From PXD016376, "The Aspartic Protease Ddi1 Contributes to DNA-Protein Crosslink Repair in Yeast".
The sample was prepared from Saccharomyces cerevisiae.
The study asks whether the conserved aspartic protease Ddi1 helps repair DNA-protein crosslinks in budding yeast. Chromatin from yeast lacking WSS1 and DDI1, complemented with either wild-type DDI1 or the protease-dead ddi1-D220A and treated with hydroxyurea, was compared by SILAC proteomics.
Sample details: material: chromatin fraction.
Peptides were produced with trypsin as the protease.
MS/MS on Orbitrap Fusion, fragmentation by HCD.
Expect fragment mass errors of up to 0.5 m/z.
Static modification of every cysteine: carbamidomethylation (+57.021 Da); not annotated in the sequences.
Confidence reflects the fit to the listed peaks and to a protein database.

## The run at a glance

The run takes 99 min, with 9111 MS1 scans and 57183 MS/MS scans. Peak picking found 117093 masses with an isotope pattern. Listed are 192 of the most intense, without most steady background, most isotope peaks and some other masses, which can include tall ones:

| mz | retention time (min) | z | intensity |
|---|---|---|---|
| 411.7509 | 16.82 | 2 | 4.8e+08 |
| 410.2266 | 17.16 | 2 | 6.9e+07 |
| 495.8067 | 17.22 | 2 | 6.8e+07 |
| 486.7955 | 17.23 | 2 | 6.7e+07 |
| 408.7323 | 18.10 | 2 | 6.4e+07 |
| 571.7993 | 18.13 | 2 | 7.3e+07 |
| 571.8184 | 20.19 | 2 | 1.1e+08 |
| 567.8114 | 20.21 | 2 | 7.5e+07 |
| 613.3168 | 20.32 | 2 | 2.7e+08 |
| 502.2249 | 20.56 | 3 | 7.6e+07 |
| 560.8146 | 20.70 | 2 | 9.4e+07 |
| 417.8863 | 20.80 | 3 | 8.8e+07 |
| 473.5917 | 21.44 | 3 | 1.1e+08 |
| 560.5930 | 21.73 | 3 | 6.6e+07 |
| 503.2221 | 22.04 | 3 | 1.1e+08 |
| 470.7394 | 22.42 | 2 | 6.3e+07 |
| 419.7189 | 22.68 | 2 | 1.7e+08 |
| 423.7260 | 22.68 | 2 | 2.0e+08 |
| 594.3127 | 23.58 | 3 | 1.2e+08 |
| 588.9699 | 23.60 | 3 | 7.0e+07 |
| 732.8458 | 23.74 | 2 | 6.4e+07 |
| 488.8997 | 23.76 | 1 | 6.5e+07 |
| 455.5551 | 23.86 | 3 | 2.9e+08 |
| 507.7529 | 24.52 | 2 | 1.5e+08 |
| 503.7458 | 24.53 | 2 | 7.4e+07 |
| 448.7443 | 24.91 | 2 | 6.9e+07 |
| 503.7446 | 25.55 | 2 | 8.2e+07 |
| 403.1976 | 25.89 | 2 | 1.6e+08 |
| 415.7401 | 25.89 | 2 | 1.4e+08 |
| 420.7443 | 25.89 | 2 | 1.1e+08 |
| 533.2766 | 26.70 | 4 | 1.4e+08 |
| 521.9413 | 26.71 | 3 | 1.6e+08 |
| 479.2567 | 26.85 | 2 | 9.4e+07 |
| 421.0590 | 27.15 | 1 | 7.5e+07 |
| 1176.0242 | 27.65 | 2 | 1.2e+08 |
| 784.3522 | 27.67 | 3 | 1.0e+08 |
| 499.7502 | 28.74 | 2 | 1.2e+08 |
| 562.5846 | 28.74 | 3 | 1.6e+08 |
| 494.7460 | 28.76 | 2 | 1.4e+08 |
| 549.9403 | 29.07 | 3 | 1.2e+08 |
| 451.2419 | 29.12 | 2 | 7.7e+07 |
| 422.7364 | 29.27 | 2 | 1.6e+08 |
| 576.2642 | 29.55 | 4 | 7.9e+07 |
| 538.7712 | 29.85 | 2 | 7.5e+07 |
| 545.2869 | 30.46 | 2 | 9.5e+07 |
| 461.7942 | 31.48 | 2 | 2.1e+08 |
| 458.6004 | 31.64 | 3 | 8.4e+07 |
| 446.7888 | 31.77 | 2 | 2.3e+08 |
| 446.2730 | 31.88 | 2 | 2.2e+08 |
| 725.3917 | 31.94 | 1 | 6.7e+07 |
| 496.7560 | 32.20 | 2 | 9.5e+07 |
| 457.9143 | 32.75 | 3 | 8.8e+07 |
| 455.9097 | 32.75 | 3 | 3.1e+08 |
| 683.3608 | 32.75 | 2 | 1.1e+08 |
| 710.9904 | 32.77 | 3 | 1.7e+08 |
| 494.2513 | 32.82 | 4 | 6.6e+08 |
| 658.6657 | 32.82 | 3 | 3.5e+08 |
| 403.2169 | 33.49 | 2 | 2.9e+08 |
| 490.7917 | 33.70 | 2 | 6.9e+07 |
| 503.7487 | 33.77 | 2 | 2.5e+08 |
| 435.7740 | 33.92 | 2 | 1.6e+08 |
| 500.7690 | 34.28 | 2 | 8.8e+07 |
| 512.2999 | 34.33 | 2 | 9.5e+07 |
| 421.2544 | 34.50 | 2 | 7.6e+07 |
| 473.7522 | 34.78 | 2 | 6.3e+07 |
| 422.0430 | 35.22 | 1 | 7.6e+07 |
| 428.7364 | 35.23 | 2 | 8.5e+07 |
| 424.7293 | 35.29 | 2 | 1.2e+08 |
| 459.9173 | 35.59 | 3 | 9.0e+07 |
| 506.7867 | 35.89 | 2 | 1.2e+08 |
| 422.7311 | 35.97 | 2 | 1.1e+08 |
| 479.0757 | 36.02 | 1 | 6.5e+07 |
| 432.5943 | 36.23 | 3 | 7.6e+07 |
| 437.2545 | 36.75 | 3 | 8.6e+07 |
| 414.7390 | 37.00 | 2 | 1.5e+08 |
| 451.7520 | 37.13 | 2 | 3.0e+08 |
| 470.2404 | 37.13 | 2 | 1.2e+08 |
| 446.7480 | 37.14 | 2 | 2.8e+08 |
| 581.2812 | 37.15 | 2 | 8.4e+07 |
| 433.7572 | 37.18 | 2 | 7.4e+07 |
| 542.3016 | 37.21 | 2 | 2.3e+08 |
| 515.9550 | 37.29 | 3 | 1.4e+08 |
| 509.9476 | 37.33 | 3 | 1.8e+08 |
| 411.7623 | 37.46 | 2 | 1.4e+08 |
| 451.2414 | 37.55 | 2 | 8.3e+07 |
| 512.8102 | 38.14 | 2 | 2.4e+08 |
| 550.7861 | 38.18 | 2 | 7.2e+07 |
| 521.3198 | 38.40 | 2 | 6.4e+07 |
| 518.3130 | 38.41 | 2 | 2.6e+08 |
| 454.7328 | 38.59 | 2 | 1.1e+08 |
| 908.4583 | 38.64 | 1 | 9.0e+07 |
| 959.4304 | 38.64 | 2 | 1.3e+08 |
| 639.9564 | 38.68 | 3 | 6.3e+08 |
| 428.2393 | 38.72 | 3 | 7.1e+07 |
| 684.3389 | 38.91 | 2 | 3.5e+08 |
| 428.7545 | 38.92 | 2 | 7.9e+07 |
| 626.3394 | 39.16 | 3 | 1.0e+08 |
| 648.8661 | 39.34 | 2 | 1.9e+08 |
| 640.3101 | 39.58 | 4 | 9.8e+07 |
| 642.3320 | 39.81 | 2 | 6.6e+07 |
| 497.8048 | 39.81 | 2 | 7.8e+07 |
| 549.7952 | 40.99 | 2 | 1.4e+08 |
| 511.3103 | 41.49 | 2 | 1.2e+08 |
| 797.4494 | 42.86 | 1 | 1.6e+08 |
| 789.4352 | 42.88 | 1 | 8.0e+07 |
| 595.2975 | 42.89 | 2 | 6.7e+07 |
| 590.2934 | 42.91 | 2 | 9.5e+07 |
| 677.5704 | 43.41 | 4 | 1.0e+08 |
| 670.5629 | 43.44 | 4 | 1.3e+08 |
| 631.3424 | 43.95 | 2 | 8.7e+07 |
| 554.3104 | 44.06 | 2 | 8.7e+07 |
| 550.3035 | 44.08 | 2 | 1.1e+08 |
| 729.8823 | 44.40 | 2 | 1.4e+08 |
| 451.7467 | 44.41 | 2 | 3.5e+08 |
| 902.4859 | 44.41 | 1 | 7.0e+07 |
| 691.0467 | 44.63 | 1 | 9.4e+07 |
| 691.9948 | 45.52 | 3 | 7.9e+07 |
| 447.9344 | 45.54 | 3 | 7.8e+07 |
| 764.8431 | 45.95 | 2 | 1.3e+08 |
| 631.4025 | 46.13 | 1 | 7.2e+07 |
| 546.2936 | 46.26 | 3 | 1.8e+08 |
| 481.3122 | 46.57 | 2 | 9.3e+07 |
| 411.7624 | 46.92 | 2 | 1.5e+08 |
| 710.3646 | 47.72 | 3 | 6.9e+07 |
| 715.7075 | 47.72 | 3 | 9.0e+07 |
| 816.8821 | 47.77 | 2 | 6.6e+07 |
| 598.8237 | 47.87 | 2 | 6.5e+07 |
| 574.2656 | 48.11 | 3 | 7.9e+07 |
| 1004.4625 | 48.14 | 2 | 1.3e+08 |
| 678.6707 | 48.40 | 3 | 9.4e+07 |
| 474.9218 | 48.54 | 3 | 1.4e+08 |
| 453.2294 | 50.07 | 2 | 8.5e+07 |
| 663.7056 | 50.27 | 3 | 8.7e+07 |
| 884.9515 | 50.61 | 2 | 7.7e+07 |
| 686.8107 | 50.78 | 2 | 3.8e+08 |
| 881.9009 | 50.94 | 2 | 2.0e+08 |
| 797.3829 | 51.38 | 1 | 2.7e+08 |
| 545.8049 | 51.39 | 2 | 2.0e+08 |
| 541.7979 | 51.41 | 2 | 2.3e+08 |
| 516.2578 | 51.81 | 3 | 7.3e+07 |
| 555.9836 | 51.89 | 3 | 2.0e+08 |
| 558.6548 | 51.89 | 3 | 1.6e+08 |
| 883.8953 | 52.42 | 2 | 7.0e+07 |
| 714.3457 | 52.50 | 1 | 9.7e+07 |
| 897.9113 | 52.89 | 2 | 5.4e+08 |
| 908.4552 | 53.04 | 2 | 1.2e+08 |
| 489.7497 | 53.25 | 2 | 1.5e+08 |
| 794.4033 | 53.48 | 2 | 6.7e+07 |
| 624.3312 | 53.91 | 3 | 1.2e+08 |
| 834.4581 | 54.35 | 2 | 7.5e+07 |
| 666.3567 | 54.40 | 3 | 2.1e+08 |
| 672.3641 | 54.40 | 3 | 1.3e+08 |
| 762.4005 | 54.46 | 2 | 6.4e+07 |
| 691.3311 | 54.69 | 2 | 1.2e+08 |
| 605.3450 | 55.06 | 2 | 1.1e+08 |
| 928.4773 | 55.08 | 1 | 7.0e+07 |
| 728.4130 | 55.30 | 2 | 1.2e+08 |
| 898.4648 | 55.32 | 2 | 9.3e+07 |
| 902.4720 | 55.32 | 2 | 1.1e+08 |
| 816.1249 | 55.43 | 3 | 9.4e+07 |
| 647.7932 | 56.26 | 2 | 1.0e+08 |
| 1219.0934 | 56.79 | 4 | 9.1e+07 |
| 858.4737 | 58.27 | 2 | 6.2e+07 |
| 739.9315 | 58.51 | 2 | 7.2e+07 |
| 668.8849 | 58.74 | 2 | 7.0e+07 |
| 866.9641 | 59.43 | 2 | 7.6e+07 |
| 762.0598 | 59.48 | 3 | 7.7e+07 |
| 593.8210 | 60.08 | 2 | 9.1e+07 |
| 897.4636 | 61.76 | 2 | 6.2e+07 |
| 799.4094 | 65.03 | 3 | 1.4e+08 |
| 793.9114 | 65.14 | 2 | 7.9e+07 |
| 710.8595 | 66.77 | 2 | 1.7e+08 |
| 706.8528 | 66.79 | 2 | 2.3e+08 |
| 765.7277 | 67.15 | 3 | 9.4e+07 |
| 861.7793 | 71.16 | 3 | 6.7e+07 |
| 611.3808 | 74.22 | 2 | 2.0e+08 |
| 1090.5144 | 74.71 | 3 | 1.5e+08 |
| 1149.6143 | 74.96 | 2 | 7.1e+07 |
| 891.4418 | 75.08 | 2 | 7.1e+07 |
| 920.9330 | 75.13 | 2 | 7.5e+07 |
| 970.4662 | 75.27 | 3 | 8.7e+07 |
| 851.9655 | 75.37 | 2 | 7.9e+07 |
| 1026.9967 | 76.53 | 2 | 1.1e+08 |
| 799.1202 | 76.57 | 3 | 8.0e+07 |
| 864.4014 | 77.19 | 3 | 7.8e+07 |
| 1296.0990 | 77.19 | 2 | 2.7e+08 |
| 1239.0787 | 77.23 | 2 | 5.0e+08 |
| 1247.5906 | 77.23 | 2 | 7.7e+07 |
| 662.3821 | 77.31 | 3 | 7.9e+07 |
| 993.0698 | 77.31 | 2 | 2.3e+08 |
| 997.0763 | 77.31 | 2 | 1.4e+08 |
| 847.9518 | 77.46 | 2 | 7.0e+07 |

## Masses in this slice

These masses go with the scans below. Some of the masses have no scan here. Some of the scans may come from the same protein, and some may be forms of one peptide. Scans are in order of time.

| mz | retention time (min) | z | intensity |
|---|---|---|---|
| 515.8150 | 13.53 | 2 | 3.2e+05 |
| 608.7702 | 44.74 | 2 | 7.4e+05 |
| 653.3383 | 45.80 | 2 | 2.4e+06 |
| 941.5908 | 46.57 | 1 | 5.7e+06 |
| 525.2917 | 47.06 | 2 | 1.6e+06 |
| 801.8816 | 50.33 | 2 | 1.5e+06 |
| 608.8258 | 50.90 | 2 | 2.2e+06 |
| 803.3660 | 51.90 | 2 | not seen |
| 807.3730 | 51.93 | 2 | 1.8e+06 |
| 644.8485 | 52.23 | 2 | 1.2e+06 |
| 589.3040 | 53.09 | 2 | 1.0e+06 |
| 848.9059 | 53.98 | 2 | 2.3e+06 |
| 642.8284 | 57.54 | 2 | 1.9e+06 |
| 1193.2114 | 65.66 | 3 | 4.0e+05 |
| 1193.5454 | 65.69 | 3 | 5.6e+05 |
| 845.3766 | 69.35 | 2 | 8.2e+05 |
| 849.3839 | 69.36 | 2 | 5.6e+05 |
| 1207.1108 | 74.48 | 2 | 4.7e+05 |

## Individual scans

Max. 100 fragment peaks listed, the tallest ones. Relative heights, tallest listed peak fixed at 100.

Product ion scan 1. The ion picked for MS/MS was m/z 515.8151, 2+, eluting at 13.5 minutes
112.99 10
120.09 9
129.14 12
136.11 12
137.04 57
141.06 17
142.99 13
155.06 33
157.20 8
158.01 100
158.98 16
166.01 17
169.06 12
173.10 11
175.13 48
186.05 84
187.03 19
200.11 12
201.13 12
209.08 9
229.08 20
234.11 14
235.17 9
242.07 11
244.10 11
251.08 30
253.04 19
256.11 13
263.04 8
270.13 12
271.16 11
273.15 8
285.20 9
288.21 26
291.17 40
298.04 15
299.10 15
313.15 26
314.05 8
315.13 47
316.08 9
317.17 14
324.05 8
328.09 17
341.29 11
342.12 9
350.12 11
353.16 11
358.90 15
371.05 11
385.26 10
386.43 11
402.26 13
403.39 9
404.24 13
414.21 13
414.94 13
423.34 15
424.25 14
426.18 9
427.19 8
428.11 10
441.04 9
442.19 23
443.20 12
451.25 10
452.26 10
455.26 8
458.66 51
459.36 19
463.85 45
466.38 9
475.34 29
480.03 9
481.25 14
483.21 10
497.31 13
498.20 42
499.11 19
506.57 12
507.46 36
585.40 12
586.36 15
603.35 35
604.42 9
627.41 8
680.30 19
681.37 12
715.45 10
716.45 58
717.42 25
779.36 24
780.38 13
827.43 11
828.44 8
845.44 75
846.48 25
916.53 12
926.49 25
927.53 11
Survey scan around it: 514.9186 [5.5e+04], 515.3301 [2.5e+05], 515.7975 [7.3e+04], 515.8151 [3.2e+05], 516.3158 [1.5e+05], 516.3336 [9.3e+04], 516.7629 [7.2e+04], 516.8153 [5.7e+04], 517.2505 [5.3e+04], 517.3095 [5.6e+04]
Top candidate: NAEIQAIK(+8)K(+8) (0.99)
Labelled peaks: y1-H2O at 137.04, y1 at 155.06, a2 at 158.01, b2-NH3 at 169.06, b2 at 186.05, y2-H2O at 273.15, y2 at 291.17, b3-NH3 at 298.04, b3 at 315.13, y6^2 at 358.90, y3 at 404.24, b4 at 428.11, y8^2 at 458.66, y4 at 475.34, y5-NH3 at 586.36, y5 at 603.35, y5 M+1 at 604.42, y6 at 716.45, y6 M+1 at 717.42, y7 at 845.44, y7 M+1 at 846.48, y8 at 916.53

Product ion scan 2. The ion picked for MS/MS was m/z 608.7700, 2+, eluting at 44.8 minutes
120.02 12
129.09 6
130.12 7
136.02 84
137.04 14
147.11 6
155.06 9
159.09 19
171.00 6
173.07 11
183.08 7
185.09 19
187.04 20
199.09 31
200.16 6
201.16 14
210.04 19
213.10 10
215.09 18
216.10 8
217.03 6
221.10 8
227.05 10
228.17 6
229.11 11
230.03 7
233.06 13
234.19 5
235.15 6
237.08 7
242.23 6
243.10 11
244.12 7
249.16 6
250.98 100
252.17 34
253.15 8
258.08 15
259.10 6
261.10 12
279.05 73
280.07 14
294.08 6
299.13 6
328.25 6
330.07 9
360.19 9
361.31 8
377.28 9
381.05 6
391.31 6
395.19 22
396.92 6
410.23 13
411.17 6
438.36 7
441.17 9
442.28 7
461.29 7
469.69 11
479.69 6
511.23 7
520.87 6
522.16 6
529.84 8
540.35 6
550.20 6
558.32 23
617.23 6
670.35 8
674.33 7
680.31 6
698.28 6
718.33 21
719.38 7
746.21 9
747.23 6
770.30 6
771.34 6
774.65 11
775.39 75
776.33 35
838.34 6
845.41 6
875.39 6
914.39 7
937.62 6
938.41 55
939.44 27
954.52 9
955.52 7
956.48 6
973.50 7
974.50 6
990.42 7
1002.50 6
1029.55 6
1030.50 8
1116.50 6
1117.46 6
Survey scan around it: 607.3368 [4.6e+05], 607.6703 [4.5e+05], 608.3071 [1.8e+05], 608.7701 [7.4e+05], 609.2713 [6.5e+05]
Top candidate: DYYGCYPLR(+10) (0.99)
Labelled peaks: immonium Y at 136.02, y1 at 185.09, a2 at 250.98, b2-H2O at 261.10, b2 at 279.05, y3-H2O at 377.28, y3 at 395.19, y7^2 at 469.69, y4 at 558.32, y5 at 718.33, y5 M+1 at 719.38, y6 at 775.39, y6 M+1 at 776.33, y7 at 938.41, y7 M+1 at 939.44

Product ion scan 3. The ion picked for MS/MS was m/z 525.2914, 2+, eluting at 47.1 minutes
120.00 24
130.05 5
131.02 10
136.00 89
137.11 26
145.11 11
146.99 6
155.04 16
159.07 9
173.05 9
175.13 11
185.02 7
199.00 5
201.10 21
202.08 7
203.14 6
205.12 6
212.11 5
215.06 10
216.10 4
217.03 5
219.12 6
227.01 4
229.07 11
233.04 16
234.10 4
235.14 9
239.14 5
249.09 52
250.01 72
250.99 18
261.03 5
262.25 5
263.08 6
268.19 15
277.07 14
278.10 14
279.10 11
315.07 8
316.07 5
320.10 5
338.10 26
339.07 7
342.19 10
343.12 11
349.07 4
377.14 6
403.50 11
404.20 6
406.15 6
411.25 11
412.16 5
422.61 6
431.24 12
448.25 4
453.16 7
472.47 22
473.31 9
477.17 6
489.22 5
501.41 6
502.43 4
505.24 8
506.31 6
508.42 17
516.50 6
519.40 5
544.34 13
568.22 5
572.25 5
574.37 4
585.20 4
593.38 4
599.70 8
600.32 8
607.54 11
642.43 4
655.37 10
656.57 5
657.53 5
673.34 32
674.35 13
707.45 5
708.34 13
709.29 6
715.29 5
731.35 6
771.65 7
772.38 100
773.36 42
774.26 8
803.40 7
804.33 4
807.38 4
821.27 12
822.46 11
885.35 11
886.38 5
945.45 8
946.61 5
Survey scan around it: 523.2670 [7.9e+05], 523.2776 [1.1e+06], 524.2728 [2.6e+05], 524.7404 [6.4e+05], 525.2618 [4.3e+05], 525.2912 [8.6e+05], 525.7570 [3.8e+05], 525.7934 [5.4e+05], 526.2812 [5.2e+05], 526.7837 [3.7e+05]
Top candidate: NYVELYLK(+8) (0.99)
Labelled peaks: immonium Y at 136.00, y1 at 155.04, a2 at 250.01, b2-NH3 at 261.03, y2 at 268.19, b2 at 278.10, a3 at 349.07, b3 at 377.14, y3 at 431.24, b4-NH3 at 489.22, y4 at 544.34, y5-H2O at 655.37, y5-H2O M+1 at 656.57, y5 at 673.34, y5 M+1 at 674.35, y6 at 772.38, y6 M+1 at 773.36

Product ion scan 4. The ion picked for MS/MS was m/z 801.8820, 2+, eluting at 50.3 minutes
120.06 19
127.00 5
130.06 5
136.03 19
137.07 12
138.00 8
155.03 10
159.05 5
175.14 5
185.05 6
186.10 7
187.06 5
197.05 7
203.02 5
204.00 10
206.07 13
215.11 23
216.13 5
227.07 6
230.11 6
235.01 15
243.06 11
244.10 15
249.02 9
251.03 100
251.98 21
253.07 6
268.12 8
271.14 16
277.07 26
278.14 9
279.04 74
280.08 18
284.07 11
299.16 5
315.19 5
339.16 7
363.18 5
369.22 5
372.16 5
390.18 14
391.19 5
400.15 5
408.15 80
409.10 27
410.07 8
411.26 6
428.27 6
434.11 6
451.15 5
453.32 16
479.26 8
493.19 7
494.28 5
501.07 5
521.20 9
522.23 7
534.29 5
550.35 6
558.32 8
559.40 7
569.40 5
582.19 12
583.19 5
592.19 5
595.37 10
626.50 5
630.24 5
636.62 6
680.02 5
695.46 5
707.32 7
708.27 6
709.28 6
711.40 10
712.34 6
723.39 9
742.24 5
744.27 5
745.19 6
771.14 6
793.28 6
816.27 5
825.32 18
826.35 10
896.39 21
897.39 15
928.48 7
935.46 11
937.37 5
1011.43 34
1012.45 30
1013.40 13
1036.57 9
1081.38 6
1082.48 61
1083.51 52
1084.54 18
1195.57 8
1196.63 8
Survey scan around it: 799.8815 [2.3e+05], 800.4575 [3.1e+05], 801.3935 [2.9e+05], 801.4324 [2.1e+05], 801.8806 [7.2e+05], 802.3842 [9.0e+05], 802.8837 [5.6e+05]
Top candidate: MFEIADANEENALK(+8) (0.99)
Labelled peaks: immonium F at 120.06, y1 at 155.03, a2 at 251.03, y2 at 268.12, b2 at 279.04, y3 at 339.16, b3-H2O at 390.18, b3-H2O M+1 at 391.19, b3 at 408.15, b3 M+1 at 409.10, y4 at 453.32, a4 at 493.19, b4 at 521.20, y5 at 582.19, y5 M+1 at 583.19, b5 at 592.19, b6 at 707.32, y6 at 711.40, y7 at 825.32, y7 M+1 at 826.35, y8 at 896.39, y8 M+1 at 897.39, y9 at 1011.43, y10 at 1082.48, y10 M+1 at 1083.51, y11 at 1195.57, y11 M+1 at 1196.63

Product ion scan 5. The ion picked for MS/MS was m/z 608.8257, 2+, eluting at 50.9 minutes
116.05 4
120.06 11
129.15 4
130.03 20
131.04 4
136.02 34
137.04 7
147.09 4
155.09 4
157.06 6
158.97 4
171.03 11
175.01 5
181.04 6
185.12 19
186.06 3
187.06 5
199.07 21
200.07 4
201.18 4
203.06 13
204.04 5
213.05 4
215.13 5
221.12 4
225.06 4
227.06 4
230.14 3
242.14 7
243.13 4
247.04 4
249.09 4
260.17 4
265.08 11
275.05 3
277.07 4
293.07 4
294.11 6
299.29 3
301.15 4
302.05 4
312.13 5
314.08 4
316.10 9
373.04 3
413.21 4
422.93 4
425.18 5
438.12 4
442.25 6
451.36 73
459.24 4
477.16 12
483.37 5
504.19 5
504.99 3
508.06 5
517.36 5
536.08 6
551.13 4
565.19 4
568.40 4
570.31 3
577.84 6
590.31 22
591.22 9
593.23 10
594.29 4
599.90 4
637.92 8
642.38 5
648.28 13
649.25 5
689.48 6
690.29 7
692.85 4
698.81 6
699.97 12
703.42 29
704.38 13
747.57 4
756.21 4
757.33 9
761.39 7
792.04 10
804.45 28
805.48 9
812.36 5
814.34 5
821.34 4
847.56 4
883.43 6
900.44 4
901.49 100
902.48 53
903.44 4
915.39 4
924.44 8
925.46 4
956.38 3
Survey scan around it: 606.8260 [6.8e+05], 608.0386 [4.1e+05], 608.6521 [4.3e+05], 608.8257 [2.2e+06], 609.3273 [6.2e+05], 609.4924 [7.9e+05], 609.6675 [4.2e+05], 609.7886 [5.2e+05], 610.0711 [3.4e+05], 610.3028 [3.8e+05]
Top candidate: SDIPTILYER(+10) (0.99)
Labelled peaks: immonium Y at 136.02, a2 at 175.01, y1 at 185.12, b2 at 203.06, y2 at 314.08, b3 at 316.10, b4 at 413.21, y7^2 at 451.36, y3-H2O at 459.24, y3 at 477.16, y4 at 590.31, y4 M+1 at 591.22, y5 at 703.42, y5 M+1 at 704.38, y6 at 804.45, y6 M+1 at 805.48, y7 at 901.49, y7 M+1 at 902.48

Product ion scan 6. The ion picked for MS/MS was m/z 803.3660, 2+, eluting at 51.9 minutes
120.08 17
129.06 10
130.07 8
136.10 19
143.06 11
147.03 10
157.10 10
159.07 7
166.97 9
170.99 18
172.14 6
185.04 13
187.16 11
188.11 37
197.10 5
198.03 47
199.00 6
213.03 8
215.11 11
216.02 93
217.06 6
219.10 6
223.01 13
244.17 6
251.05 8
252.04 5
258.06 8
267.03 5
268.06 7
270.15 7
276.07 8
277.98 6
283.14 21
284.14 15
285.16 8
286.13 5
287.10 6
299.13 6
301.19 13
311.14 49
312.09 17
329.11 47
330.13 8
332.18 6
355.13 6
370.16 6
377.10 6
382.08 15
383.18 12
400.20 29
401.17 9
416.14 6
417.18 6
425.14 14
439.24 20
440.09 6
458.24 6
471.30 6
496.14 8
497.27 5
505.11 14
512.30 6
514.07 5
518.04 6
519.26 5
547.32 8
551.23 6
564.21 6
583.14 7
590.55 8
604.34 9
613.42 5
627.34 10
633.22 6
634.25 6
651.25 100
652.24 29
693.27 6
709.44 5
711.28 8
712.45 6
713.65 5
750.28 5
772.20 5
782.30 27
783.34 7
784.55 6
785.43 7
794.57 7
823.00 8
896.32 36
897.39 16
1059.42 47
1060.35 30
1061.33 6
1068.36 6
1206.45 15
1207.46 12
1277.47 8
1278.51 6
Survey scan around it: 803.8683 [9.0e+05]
Top candidate: NTIAFYNMPDYEK (0.99)
Labelled peaks: immonium F at 120.08, y1-H2O at 129.06, immonium Y at 136.10, y1 at 147.03, a2 at 188.11, b2-H2O at 198.03, b2 at 216.02, y2-H2O at 258.06, y2 at 276.07, a3 at 301.19, b3-H2O at 311.14, b3 at 329.11, b4-H2O at 382.08, b4 at 400.20, b4 M+1 at 401.17, y3 at 439.24, y3 M+1 at 440.09, b5 at 547.32, y5-H2O at 633.22, y5 at 651.25, y5 M+1 at 652.24, b6-NH3 at 693.27, y6 at 782.30, y6 M+1 at 783.34, y7 at 896.32, y7 M+1 at 897.39, y8 at 1059.42, y8 M+1 at 1060.35, y9 at 1206.45, y9 M+1 at 1207.46, y10 at 1277.47, y10 M+1 at 1278.51

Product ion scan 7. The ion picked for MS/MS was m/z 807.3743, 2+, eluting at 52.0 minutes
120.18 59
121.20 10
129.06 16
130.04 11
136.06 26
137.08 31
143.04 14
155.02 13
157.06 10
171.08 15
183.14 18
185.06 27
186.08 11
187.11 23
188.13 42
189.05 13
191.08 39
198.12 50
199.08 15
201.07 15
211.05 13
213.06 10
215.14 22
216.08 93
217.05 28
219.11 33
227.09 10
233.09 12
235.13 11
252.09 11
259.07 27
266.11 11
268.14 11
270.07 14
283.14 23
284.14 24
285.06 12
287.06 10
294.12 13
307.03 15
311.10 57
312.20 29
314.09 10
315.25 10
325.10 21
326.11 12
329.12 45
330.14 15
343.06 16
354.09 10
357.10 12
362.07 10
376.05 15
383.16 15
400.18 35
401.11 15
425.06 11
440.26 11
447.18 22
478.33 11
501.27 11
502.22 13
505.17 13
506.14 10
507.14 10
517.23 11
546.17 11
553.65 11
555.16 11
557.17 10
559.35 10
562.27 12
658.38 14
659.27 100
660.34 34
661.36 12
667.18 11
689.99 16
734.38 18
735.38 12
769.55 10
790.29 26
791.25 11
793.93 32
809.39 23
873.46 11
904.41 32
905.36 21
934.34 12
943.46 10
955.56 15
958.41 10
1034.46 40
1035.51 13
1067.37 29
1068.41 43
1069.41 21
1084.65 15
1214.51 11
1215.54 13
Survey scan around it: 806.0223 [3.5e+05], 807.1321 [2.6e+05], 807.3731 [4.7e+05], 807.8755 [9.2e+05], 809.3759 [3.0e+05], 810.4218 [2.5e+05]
Compared with scan 6, this peptide measures about 8.02 Da heavier. The peaks in common include scan 6's b2, b3 and b4. Moved by the same mass: scan 6's y1 to 155.02, y2 to 284.14, y3 to 447.18, y5 to 659.27, y6 to 790.29.
Top candidate: NTIAFYNMPDYEK(+8) (0.99)
Labelled peaks: immonium F at 120.18, immonium Y at 136.06, y1-H2O at 137.08, y1 at 155.02, a2 at 188.13, b2-H2O at 198.12, b2 at 216.08, y2-H2O at 266.11, y2 at 284.14, b3-H2O at 311.10, b3 at 329.12, b4-NH3 at 383.16, b4 at 400.18, y3 at 447.18, y4 at 562.27, y5 at 659.27, y5 M+1 at 660.34, y6 at 790.29, y6 M+1 at 791.25, y7 at 904.41, y7 M+1 at 905.36, b9-H2O at 1034.46, b9-H2O M+1 at 1035.51, y8 at 1067.37, y9 at 1214.51

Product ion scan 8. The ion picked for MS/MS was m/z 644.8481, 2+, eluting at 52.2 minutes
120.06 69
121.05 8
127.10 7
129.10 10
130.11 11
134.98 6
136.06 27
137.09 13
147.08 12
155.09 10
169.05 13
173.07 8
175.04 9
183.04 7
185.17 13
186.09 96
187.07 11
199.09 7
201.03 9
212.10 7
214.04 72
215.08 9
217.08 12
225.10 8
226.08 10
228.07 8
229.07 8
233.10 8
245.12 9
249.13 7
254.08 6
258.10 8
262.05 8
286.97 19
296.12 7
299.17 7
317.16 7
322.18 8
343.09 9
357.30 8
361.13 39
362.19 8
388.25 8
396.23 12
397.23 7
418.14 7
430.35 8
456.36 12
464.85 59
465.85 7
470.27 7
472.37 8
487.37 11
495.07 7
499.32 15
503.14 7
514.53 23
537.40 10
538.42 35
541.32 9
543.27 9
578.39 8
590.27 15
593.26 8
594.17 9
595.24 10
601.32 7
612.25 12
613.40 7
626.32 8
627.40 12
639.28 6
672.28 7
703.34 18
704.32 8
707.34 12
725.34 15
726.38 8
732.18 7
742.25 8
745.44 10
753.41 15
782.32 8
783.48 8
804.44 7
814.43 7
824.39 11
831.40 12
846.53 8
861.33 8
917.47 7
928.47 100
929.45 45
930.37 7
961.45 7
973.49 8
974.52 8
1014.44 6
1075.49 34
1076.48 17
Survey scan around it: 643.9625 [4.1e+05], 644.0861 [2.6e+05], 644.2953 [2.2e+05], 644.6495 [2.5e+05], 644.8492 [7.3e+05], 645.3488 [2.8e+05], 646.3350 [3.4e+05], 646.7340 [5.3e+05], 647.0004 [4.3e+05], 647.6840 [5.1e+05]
Top candidate: NVFPQLSDLQK (0.99)
Labelled peaks: immonium F at 120.06, y1 at 147.08, a2 at 186.09, b2 at 214.04, y2-NH3 at 258.10, b3-H2O at 343.09, b3 at 361.13, b3 M+1 at 362.19, y3 at 388.25, y8^2 at 464.85, y4 at 503.14, y9^2 at 538.42, y5 at 590.27, y6 at 703.34, y6 M+1 at 704.32, y7-NH3 at 814.43, y7 at 831.40, y8 at 928.47, y8 M+1 at 929.45, b9 at 1014.44, y9 at 1075.49, y9 M+1 at 1076.48

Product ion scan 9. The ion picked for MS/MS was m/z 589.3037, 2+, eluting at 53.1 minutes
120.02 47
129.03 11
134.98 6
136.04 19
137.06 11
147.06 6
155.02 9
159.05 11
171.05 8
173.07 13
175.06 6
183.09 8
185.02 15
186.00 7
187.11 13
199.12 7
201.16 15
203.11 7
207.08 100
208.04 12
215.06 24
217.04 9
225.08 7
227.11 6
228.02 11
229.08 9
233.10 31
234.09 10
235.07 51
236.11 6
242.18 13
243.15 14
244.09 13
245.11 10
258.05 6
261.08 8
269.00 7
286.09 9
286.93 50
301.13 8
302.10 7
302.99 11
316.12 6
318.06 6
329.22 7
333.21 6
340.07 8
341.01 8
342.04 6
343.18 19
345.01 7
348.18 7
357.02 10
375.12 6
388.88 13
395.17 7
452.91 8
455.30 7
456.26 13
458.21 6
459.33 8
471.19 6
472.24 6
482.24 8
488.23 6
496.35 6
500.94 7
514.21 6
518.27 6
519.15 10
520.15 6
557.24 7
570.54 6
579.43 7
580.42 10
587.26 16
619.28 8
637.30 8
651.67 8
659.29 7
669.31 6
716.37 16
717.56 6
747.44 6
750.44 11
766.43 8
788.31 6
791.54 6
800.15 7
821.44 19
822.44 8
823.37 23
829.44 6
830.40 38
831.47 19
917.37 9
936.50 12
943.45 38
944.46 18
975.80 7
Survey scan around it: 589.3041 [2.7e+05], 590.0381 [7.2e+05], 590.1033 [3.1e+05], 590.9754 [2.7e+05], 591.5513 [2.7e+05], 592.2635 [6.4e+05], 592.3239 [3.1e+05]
Top candidate: SFLNEMLTSK(+8) (0.99)
Labelled peaks: immonium F at 120.02, y1 at 155.02, a2 at 207.08, b2-H2O at 217.04, y2-NH3 at 225.08, b2 at 235.07, y2 at 242.18, y3 at 343.18, b3 at 348.18, y4 at 456.26, y8^2 at 472.24, precursor-H2O^2 at 580.42, y5 at 587.26, y6 at 716.37, y6 M+1 at 717.56, y7 at 830.40, y7 M+1 at 831.47, b8 at 936.50, y8 at 943.45, y8 M+1 at 944.46

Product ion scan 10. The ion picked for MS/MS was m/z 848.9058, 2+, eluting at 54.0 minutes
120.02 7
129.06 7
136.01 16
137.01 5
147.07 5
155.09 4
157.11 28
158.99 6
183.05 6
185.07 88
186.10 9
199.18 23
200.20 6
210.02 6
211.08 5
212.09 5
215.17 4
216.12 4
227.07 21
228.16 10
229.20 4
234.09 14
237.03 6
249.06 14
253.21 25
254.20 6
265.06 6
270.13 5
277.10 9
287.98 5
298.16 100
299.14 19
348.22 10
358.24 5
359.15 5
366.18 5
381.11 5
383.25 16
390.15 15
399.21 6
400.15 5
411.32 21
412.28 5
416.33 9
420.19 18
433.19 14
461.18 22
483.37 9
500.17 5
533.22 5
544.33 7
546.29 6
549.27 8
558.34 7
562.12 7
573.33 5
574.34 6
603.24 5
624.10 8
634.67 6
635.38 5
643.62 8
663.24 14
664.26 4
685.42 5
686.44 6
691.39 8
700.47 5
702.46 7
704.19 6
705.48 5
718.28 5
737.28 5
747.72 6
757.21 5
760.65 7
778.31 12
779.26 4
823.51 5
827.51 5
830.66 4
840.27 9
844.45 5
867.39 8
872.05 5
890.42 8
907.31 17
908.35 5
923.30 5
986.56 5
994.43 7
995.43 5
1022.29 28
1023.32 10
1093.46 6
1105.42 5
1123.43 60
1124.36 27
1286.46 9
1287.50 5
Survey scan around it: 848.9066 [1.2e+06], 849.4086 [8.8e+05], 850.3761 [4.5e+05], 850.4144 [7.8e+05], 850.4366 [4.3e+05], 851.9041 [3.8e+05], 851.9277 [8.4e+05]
Top candidate: IAILYTDEDNEWSK (0.99)
Labelled peaks: y1-H2O at 129.06, immonium Y at 136.01, y1 at 147.07, a2 at 157.11, immonium W at 158.99, b2 at 185.07, y2-H2O at 216.12, y2 at 234.09, a3 at 270.13, b3 at 298.16, a4 at 383.25, b4 at 411.32, b4 M+1 at 412.28, y3 at 420.19, a5 at 546.29, y4 at 549.27, b5 at 574.34, y5 at 663.24, y5 M+1 at 664.26, y6 at 778.31, y6 M+1 at 779.26, y7 at 907.31, y7 M+1 at 908.35, y8 at 1022.29, y8 M+1 at 1023.32, y9-H2O at 1105.42, y9 at 1123.43, y9 M+1 at 1124.36, y10 at 1286.46, y10 M+1 at 1287.50

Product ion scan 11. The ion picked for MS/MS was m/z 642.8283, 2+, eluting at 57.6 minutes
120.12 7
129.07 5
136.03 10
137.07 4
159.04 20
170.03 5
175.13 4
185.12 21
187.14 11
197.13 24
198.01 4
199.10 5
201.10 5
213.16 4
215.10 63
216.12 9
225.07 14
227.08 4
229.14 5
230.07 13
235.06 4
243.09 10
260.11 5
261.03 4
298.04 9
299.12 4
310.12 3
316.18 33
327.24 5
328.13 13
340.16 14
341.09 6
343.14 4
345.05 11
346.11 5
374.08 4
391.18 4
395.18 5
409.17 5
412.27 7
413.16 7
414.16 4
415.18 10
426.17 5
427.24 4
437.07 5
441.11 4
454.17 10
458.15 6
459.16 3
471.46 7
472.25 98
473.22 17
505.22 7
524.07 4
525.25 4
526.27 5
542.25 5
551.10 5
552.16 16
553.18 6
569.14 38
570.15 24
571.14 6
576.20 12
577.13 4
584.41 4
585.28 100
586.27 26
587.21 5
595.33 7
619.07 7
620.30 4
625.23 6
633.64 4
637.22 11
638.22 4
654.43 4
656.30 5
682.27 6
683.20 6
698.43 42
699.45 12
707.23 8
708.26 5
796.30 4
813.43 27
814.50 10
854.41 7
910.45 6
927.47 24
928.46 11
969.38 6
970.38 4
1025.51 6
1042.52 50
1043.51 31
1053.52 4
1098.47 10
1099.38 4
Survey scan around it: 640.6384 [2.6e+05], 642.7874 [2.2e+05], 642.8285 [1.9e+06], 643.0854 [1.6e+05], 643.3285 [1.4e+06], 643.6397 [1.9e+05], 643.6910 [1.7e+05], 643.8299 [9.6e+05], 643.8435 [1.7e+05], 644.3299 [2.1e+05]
Top candidate: ELDNDILGVMR(+10) (0.99)
Labelled peaks: y1 at 185.12, a2 at 215.10, b2-H2O at 225.07, b2 at 243.09, y2 at 316.18, b3-H2O at 340.16, y3 at 415.18, b4-H2O at 454.17, y4 at 472.25, y4 M+1 at 473.22, y5 at 585.28, y5 M+1 at 586.27, b6-H2O at 682.27, b6-NH3 at 683.20, y6 at 698.43, y6 M+1 at 699.45, y7 or b7 at 813.43, y8-NH3 at 910.45, y8 at 927.47, y8 M+1 at 928.46, y9-NH3 at 1025.51, y9 at 1042.52, y9 M+1 at 1043.51

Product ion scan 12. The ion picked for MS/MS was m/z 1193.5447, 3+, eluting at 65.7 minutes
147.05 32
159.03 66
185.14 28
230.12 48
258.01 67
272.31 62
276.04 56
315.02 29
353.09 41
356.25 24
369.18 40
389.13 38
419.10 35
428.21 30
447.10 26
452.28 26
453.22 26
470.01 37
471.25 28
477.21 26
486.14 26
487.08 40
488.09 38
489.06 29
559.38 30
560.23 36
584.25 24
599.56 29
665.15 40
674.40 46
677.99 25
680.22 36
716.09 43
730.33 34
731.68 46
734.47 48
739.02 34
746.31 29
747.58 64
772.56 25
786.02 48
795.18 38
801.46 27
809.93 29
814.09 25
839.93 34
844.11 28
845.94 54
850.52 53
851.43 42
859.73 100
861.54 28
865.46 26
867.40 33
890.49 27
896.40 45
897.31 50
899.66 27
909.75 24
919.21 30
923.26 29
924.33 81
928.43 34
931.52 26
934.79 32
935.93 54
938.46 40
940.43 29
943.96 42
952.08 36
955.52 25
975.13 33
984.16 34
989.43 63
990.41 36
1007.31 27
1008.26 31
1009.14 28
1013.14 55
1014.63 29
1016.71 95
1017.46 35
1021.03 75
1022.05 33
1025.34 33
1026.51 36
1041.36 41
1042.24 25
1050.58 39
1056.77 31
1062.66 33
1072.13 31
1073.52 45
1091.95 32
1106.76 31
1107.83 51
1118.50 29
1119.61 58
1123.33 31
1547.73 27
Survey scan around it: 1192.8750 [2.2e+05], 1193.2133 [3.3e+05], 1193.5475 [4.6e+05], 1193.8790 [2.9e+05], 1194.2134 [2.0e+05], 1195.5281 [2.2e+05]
Top candidate: RPDTYIGSVETQEQLQWIYDEETDCMIEK isolated at M+2 (0.98)
Labelled peaks: y1 at 147.05, immonium W at 159.03, b3^2 at 185.14, y2 at 276.04, b3 at 369.18, y3 at 389.13, b4-H2O at 452.28, b4-NH3 at 453.22, b4 at 470.01, b12^2 at 674.40, y5 at 680.22, b13^2 at 739.02, b6 at 746.31, y6 at 795.18, b15^2 at 859.73, b8 at 890.49, y7 at 896.40, b16^2 at 923.26, b9 at 989.43, b9 M+1 at 990.41, y8-H2O or b17-H2O^2 at 1007.31, b17^2 at 1016.71, y8 at 1025.34, b18^2 at 1073.52, b10 at 1118.50

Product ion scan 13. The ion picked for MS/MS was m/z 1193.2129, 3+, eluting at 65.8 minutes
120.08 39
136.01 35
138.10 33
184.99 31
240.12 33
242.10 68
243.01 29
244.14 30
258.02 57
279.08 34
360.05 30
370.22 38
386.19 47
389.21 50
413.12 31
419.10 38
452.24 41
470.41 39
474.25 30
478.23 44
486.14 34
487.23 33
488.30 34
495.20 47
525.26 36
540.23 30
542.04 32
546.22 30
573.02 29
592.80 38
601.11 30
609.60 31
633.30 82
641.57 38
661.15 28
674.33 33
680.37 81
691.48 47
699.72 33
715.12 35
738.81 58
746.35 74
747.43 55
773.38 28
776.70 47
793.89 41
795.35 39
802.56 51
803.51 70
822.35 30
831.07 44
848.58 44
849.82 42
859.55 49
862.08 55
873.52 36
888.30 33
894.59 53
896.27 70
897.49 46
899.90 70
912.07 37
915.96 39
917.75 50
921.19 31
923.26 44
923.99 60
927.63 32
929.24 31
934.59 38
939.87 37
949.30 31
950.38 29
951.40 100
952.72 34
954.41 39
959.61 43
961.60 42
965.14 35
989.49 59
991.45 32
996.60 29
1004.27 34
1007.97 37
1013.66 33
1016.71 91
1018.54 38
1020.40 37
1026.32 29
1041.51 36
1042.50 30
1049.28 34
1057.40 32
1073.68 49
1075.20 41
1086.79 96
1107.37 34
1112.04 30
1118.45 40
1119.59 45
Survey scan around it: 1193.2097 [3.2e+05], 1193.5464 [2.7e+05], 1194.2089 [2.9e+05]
Top candidate: RPDTYIGSVETQEQLQWIYDEETDCMIEK isolated at M+1 (0.98)
Labelled peaks: immonium Y at 136.01, y3 at 389.21, b5 at 633.30, y5 at 680.37, b6 at 746.35, y12^2 at 773.38, y6 at 795.35, b15^2 at 859.55, y7 at 896.27, b9 at 989.49, b17^2 at 1016.71, b10 at 1118.45

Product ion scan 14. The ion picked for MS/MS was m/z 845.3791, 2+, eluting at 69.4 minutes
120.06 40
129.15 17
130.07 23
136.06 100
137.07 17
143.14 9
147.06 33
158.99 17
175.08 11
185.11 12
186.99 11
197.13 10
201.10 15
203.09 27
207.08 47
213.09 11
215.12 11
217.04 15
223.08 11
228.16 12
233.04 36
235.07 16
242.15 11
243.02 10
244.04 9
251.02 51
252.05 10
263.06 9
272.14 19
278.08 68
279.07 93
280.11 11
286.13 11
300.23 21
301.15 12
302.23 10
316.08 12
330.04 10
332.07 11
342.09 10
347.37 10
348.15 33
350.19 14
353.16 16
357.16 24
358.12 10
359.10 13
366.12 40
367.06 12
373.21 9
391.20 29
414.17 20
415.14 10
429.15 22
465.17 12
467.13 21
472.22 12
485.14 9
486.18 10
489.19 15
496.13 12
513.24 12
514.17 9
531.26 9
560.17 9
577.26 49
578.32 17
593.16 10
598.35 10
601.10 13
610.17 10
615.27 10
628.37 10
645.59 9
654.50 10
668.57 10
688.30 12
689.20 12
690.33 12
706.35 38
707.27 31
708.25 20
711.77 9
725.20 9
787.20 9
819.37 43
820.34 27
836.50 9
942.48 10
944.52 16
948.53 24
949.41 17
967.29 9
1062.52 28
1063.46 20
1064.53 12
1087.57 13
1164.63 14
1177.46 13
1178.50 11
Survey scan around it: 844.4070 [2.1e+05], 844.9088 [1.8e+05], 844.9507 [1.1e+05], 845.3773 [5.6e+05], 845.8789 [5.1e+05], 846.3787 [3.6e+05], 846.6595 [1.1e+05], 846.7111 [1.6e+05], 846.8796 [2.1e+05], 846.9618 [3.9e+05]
Top candidate: YDSFDNEIEWIMK (0.99)
Labelled peaks: immonium F at 120.06, y1-NH3 at 130.07, y1 at 147.06, immonium W at 158.99, a2 at 251.02, y2 at 278.08, b2 at 279.07, b3-H2O at 348.15, b3 at 366.12, b3 M+1 at 367.06, y3-H2O at 373.21, y3 at 391.20, a4 at 485.14, b4 at 513.24, y4 at 577.26, y4 M+1 at 578.32, b5-H2O at 610.17, y5-H2O at 688.30, y5 at 706.35, b6-NH3 at 725.20, y6 at 819.37, y6 M+1 at 820.34, precursor-H2O^2 at 836.50, y7 at 948.53, y7 M+1 at 949.41, y8 at 1062.52, y8 M+1 at 1063.46, y9 at 1177.46, y9 M+1 at 1178.50

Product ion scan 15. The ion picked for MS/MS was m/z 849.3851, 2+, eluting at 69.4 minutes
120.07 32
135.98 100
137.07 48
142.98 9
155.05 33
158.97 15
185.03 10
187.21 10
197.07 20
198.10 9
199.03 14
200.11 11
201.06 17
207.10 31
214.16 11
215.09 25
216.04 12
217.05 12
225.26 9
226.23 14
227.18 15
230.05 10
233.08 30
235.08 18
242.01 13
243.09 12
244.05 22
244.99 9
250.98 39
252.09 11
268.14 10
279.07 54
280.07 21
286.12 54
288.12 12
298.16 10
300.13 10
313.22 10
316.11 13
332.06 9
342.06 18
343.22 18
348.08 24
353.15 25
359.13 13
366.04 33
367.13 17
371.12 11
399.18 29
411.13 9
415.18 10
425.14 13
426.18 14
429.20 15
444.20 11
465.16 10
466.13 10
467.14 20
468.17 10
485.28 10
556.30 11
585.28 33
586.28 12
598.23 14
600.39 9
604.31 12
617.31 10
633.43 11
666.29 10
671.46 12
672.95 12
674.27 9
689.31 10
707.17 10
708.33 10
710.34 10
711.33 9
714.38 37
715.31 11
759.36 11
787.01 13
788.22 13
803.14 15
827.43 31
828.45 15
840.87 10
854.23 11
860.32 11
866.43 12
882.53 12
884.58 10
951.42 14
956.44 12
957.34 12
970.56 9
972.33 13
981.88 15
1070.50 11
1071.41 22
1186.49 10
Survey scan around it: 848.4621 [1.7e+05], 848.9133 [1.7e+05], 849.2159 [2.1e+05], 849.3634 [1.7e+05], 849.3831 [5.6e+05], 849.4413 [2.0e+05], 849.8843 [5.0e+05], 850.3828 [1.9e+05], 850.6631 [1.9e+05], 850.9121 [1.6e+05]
Compared with scan 14, this peptide measures about 8.01 Da heavier. The peaks in common include scan 14's b2 and b3. Moved by the same mass: that scan's y1 to 155.05, y2 to 286.12, y3 to 399.18, y4 to 585.28, y5 to 714.38.
Top candidate: YDSFDNEIEWIMK(+8) (0.99)
Labelled peaks: immonium F at 120.07, y1 at 155.05, immonium W at 158.97, a2 at 250.98, y2-H2O at 268.14, b2 at 279.07, y2 at 286.12, b3-H2O at 348.08, b3 at 366.04, y3 at 399.18, y4 at 585.28, y4 M+1 at 586.28, y11^2 at 710.34, y5 at 714.38, y5 M+1 at 715.31, y6 at 827.43, y6 M+1 at 828.45, b7-NH3 at 854.23, y7 at 956.44, y8 at 1070.50

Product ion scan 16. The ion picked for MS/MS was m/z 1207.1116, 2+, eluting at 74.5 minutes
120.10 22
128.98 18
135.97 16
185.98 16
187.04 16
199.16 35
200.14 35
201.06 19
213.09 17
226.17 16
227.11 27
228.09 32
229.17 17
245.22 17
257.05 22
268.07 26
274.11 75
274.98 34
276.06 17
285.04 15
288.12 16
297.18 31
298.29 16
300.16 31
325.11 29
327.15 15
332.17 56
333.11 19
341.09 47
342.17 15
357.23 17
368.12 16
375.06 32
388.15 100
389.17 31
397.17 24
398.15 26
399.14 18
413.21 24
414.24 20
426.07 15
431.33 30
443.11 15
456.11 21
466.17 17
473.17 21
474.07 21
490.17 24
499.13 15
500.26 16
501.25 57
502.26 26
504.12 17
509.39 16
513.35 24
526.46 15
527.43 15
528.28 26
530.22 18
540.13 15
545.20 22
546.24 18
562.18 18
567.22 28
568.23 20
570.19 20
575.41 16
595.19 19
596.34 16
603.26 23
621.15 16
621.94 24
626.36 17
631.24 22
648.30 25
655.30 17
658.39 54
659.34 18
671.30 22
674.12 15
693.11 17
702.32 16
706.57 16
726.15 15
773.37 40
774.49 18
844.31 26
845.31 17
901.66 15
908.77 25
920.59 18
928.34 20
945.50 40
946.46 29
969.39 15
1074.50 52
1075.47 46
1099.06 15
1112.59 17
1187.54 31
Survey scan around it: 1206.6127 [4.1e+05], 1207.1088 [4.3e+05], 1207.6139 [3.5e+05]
Top candidate: LCNIFSTEFILETADLNVGQK isolated at M+1 (0.99)
Labelled peaks: immonium F at 120.10, b2 at 274.11, y3 at 332.17, b3 at 388.15, b3 M+1 at 389.17, y4-H2O at 413.21, y4 at 431.33, b4 at 501.25, y5-NH3 at 528.28, y5 at 545.20, b5-NH3 at 631.24, b5 at 648.30, y6 at 658.39, y6 M+1 at 659.34, y7 at 773.37, y7 M+1 at 774.49, y8 at 844.31, y8 M+1 at 845.31, y9 at 945.50, y9 M+1 at 946.46, y10 at 1074.50, b9 at 1112.59, y11 at 1187.54

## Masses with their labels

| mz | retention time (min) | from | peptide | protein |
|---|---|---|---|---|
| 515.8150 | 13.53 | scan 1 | NAEIQAIK(+8)K(+8) | TOP2 |
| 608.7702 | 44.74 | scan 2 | DYYGCYPLR(+10) | TOP2 |
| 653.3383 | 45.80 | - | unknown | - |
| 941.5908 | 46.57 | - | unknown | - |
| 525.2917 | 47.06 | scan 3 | NYVELYLK(+8) | TOP2 |
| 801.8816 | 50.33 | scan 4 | MFEIADANEENALK(+8) | TOP2 |
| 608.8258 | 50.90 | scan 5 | SDIPTILYER(+10) | TOP2 |
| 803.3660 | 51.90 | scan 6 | NTIAFYNMPDYEK | TOP2 |
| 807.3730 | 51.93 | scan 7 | NTIAFYNMPDYEK(+8) | TOP2 |
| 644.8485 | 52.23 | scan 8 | NVFPQLSDLQK | YLR126C |
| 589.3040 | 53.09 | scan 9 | SFLNEMLTSK(+8) | YLR126C |
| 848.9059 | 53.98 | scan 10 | IAILYTDEDNEWSK | YLR126C |
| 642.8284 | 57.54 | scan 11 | ELDNDILGVMR(+10) | TOP2 |
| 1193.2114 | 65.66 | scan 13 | RPDTYIGSVETQEQLQWIYDEETDCMIEK isolated at M+1 | TOP2 |
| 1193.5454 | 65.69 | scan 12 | RPDTYIGSVETQEQLQWIYDEETDCMIEK isolated at M+2 | TOP2 |
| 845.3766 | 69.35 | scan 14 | YDSFDNEIEWIMK | YLR126C |
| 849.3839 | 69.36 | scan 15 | YDSFDNEIEWIMK(+8) | YLR126C |
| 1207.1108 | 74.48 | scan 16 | LCNIFSTEFILETADLNVGQK isolated at M+1 | TOP2 |

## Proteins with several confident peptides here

- Scans 1, 2, 3, 4, 5, 6, 7, 11, 12, 13 and 16: 9 peptides of DNA topoisomerase 2 (TOP2, P06786). These scans cover residues 24-52, 148-168, 210-220, 249-256, 274-283, 400-413, 467-475, 492-500 and 574-586 of its 1428 residues.
- Scans 8, 9, 10, 14 and 15: 4 peptides of Putative glutamine amidotransferase YLR126C (YLR126C, Q12288). These scans cover residues 6-19, 55-65, 78-90 and 93-102 of its 251 residues.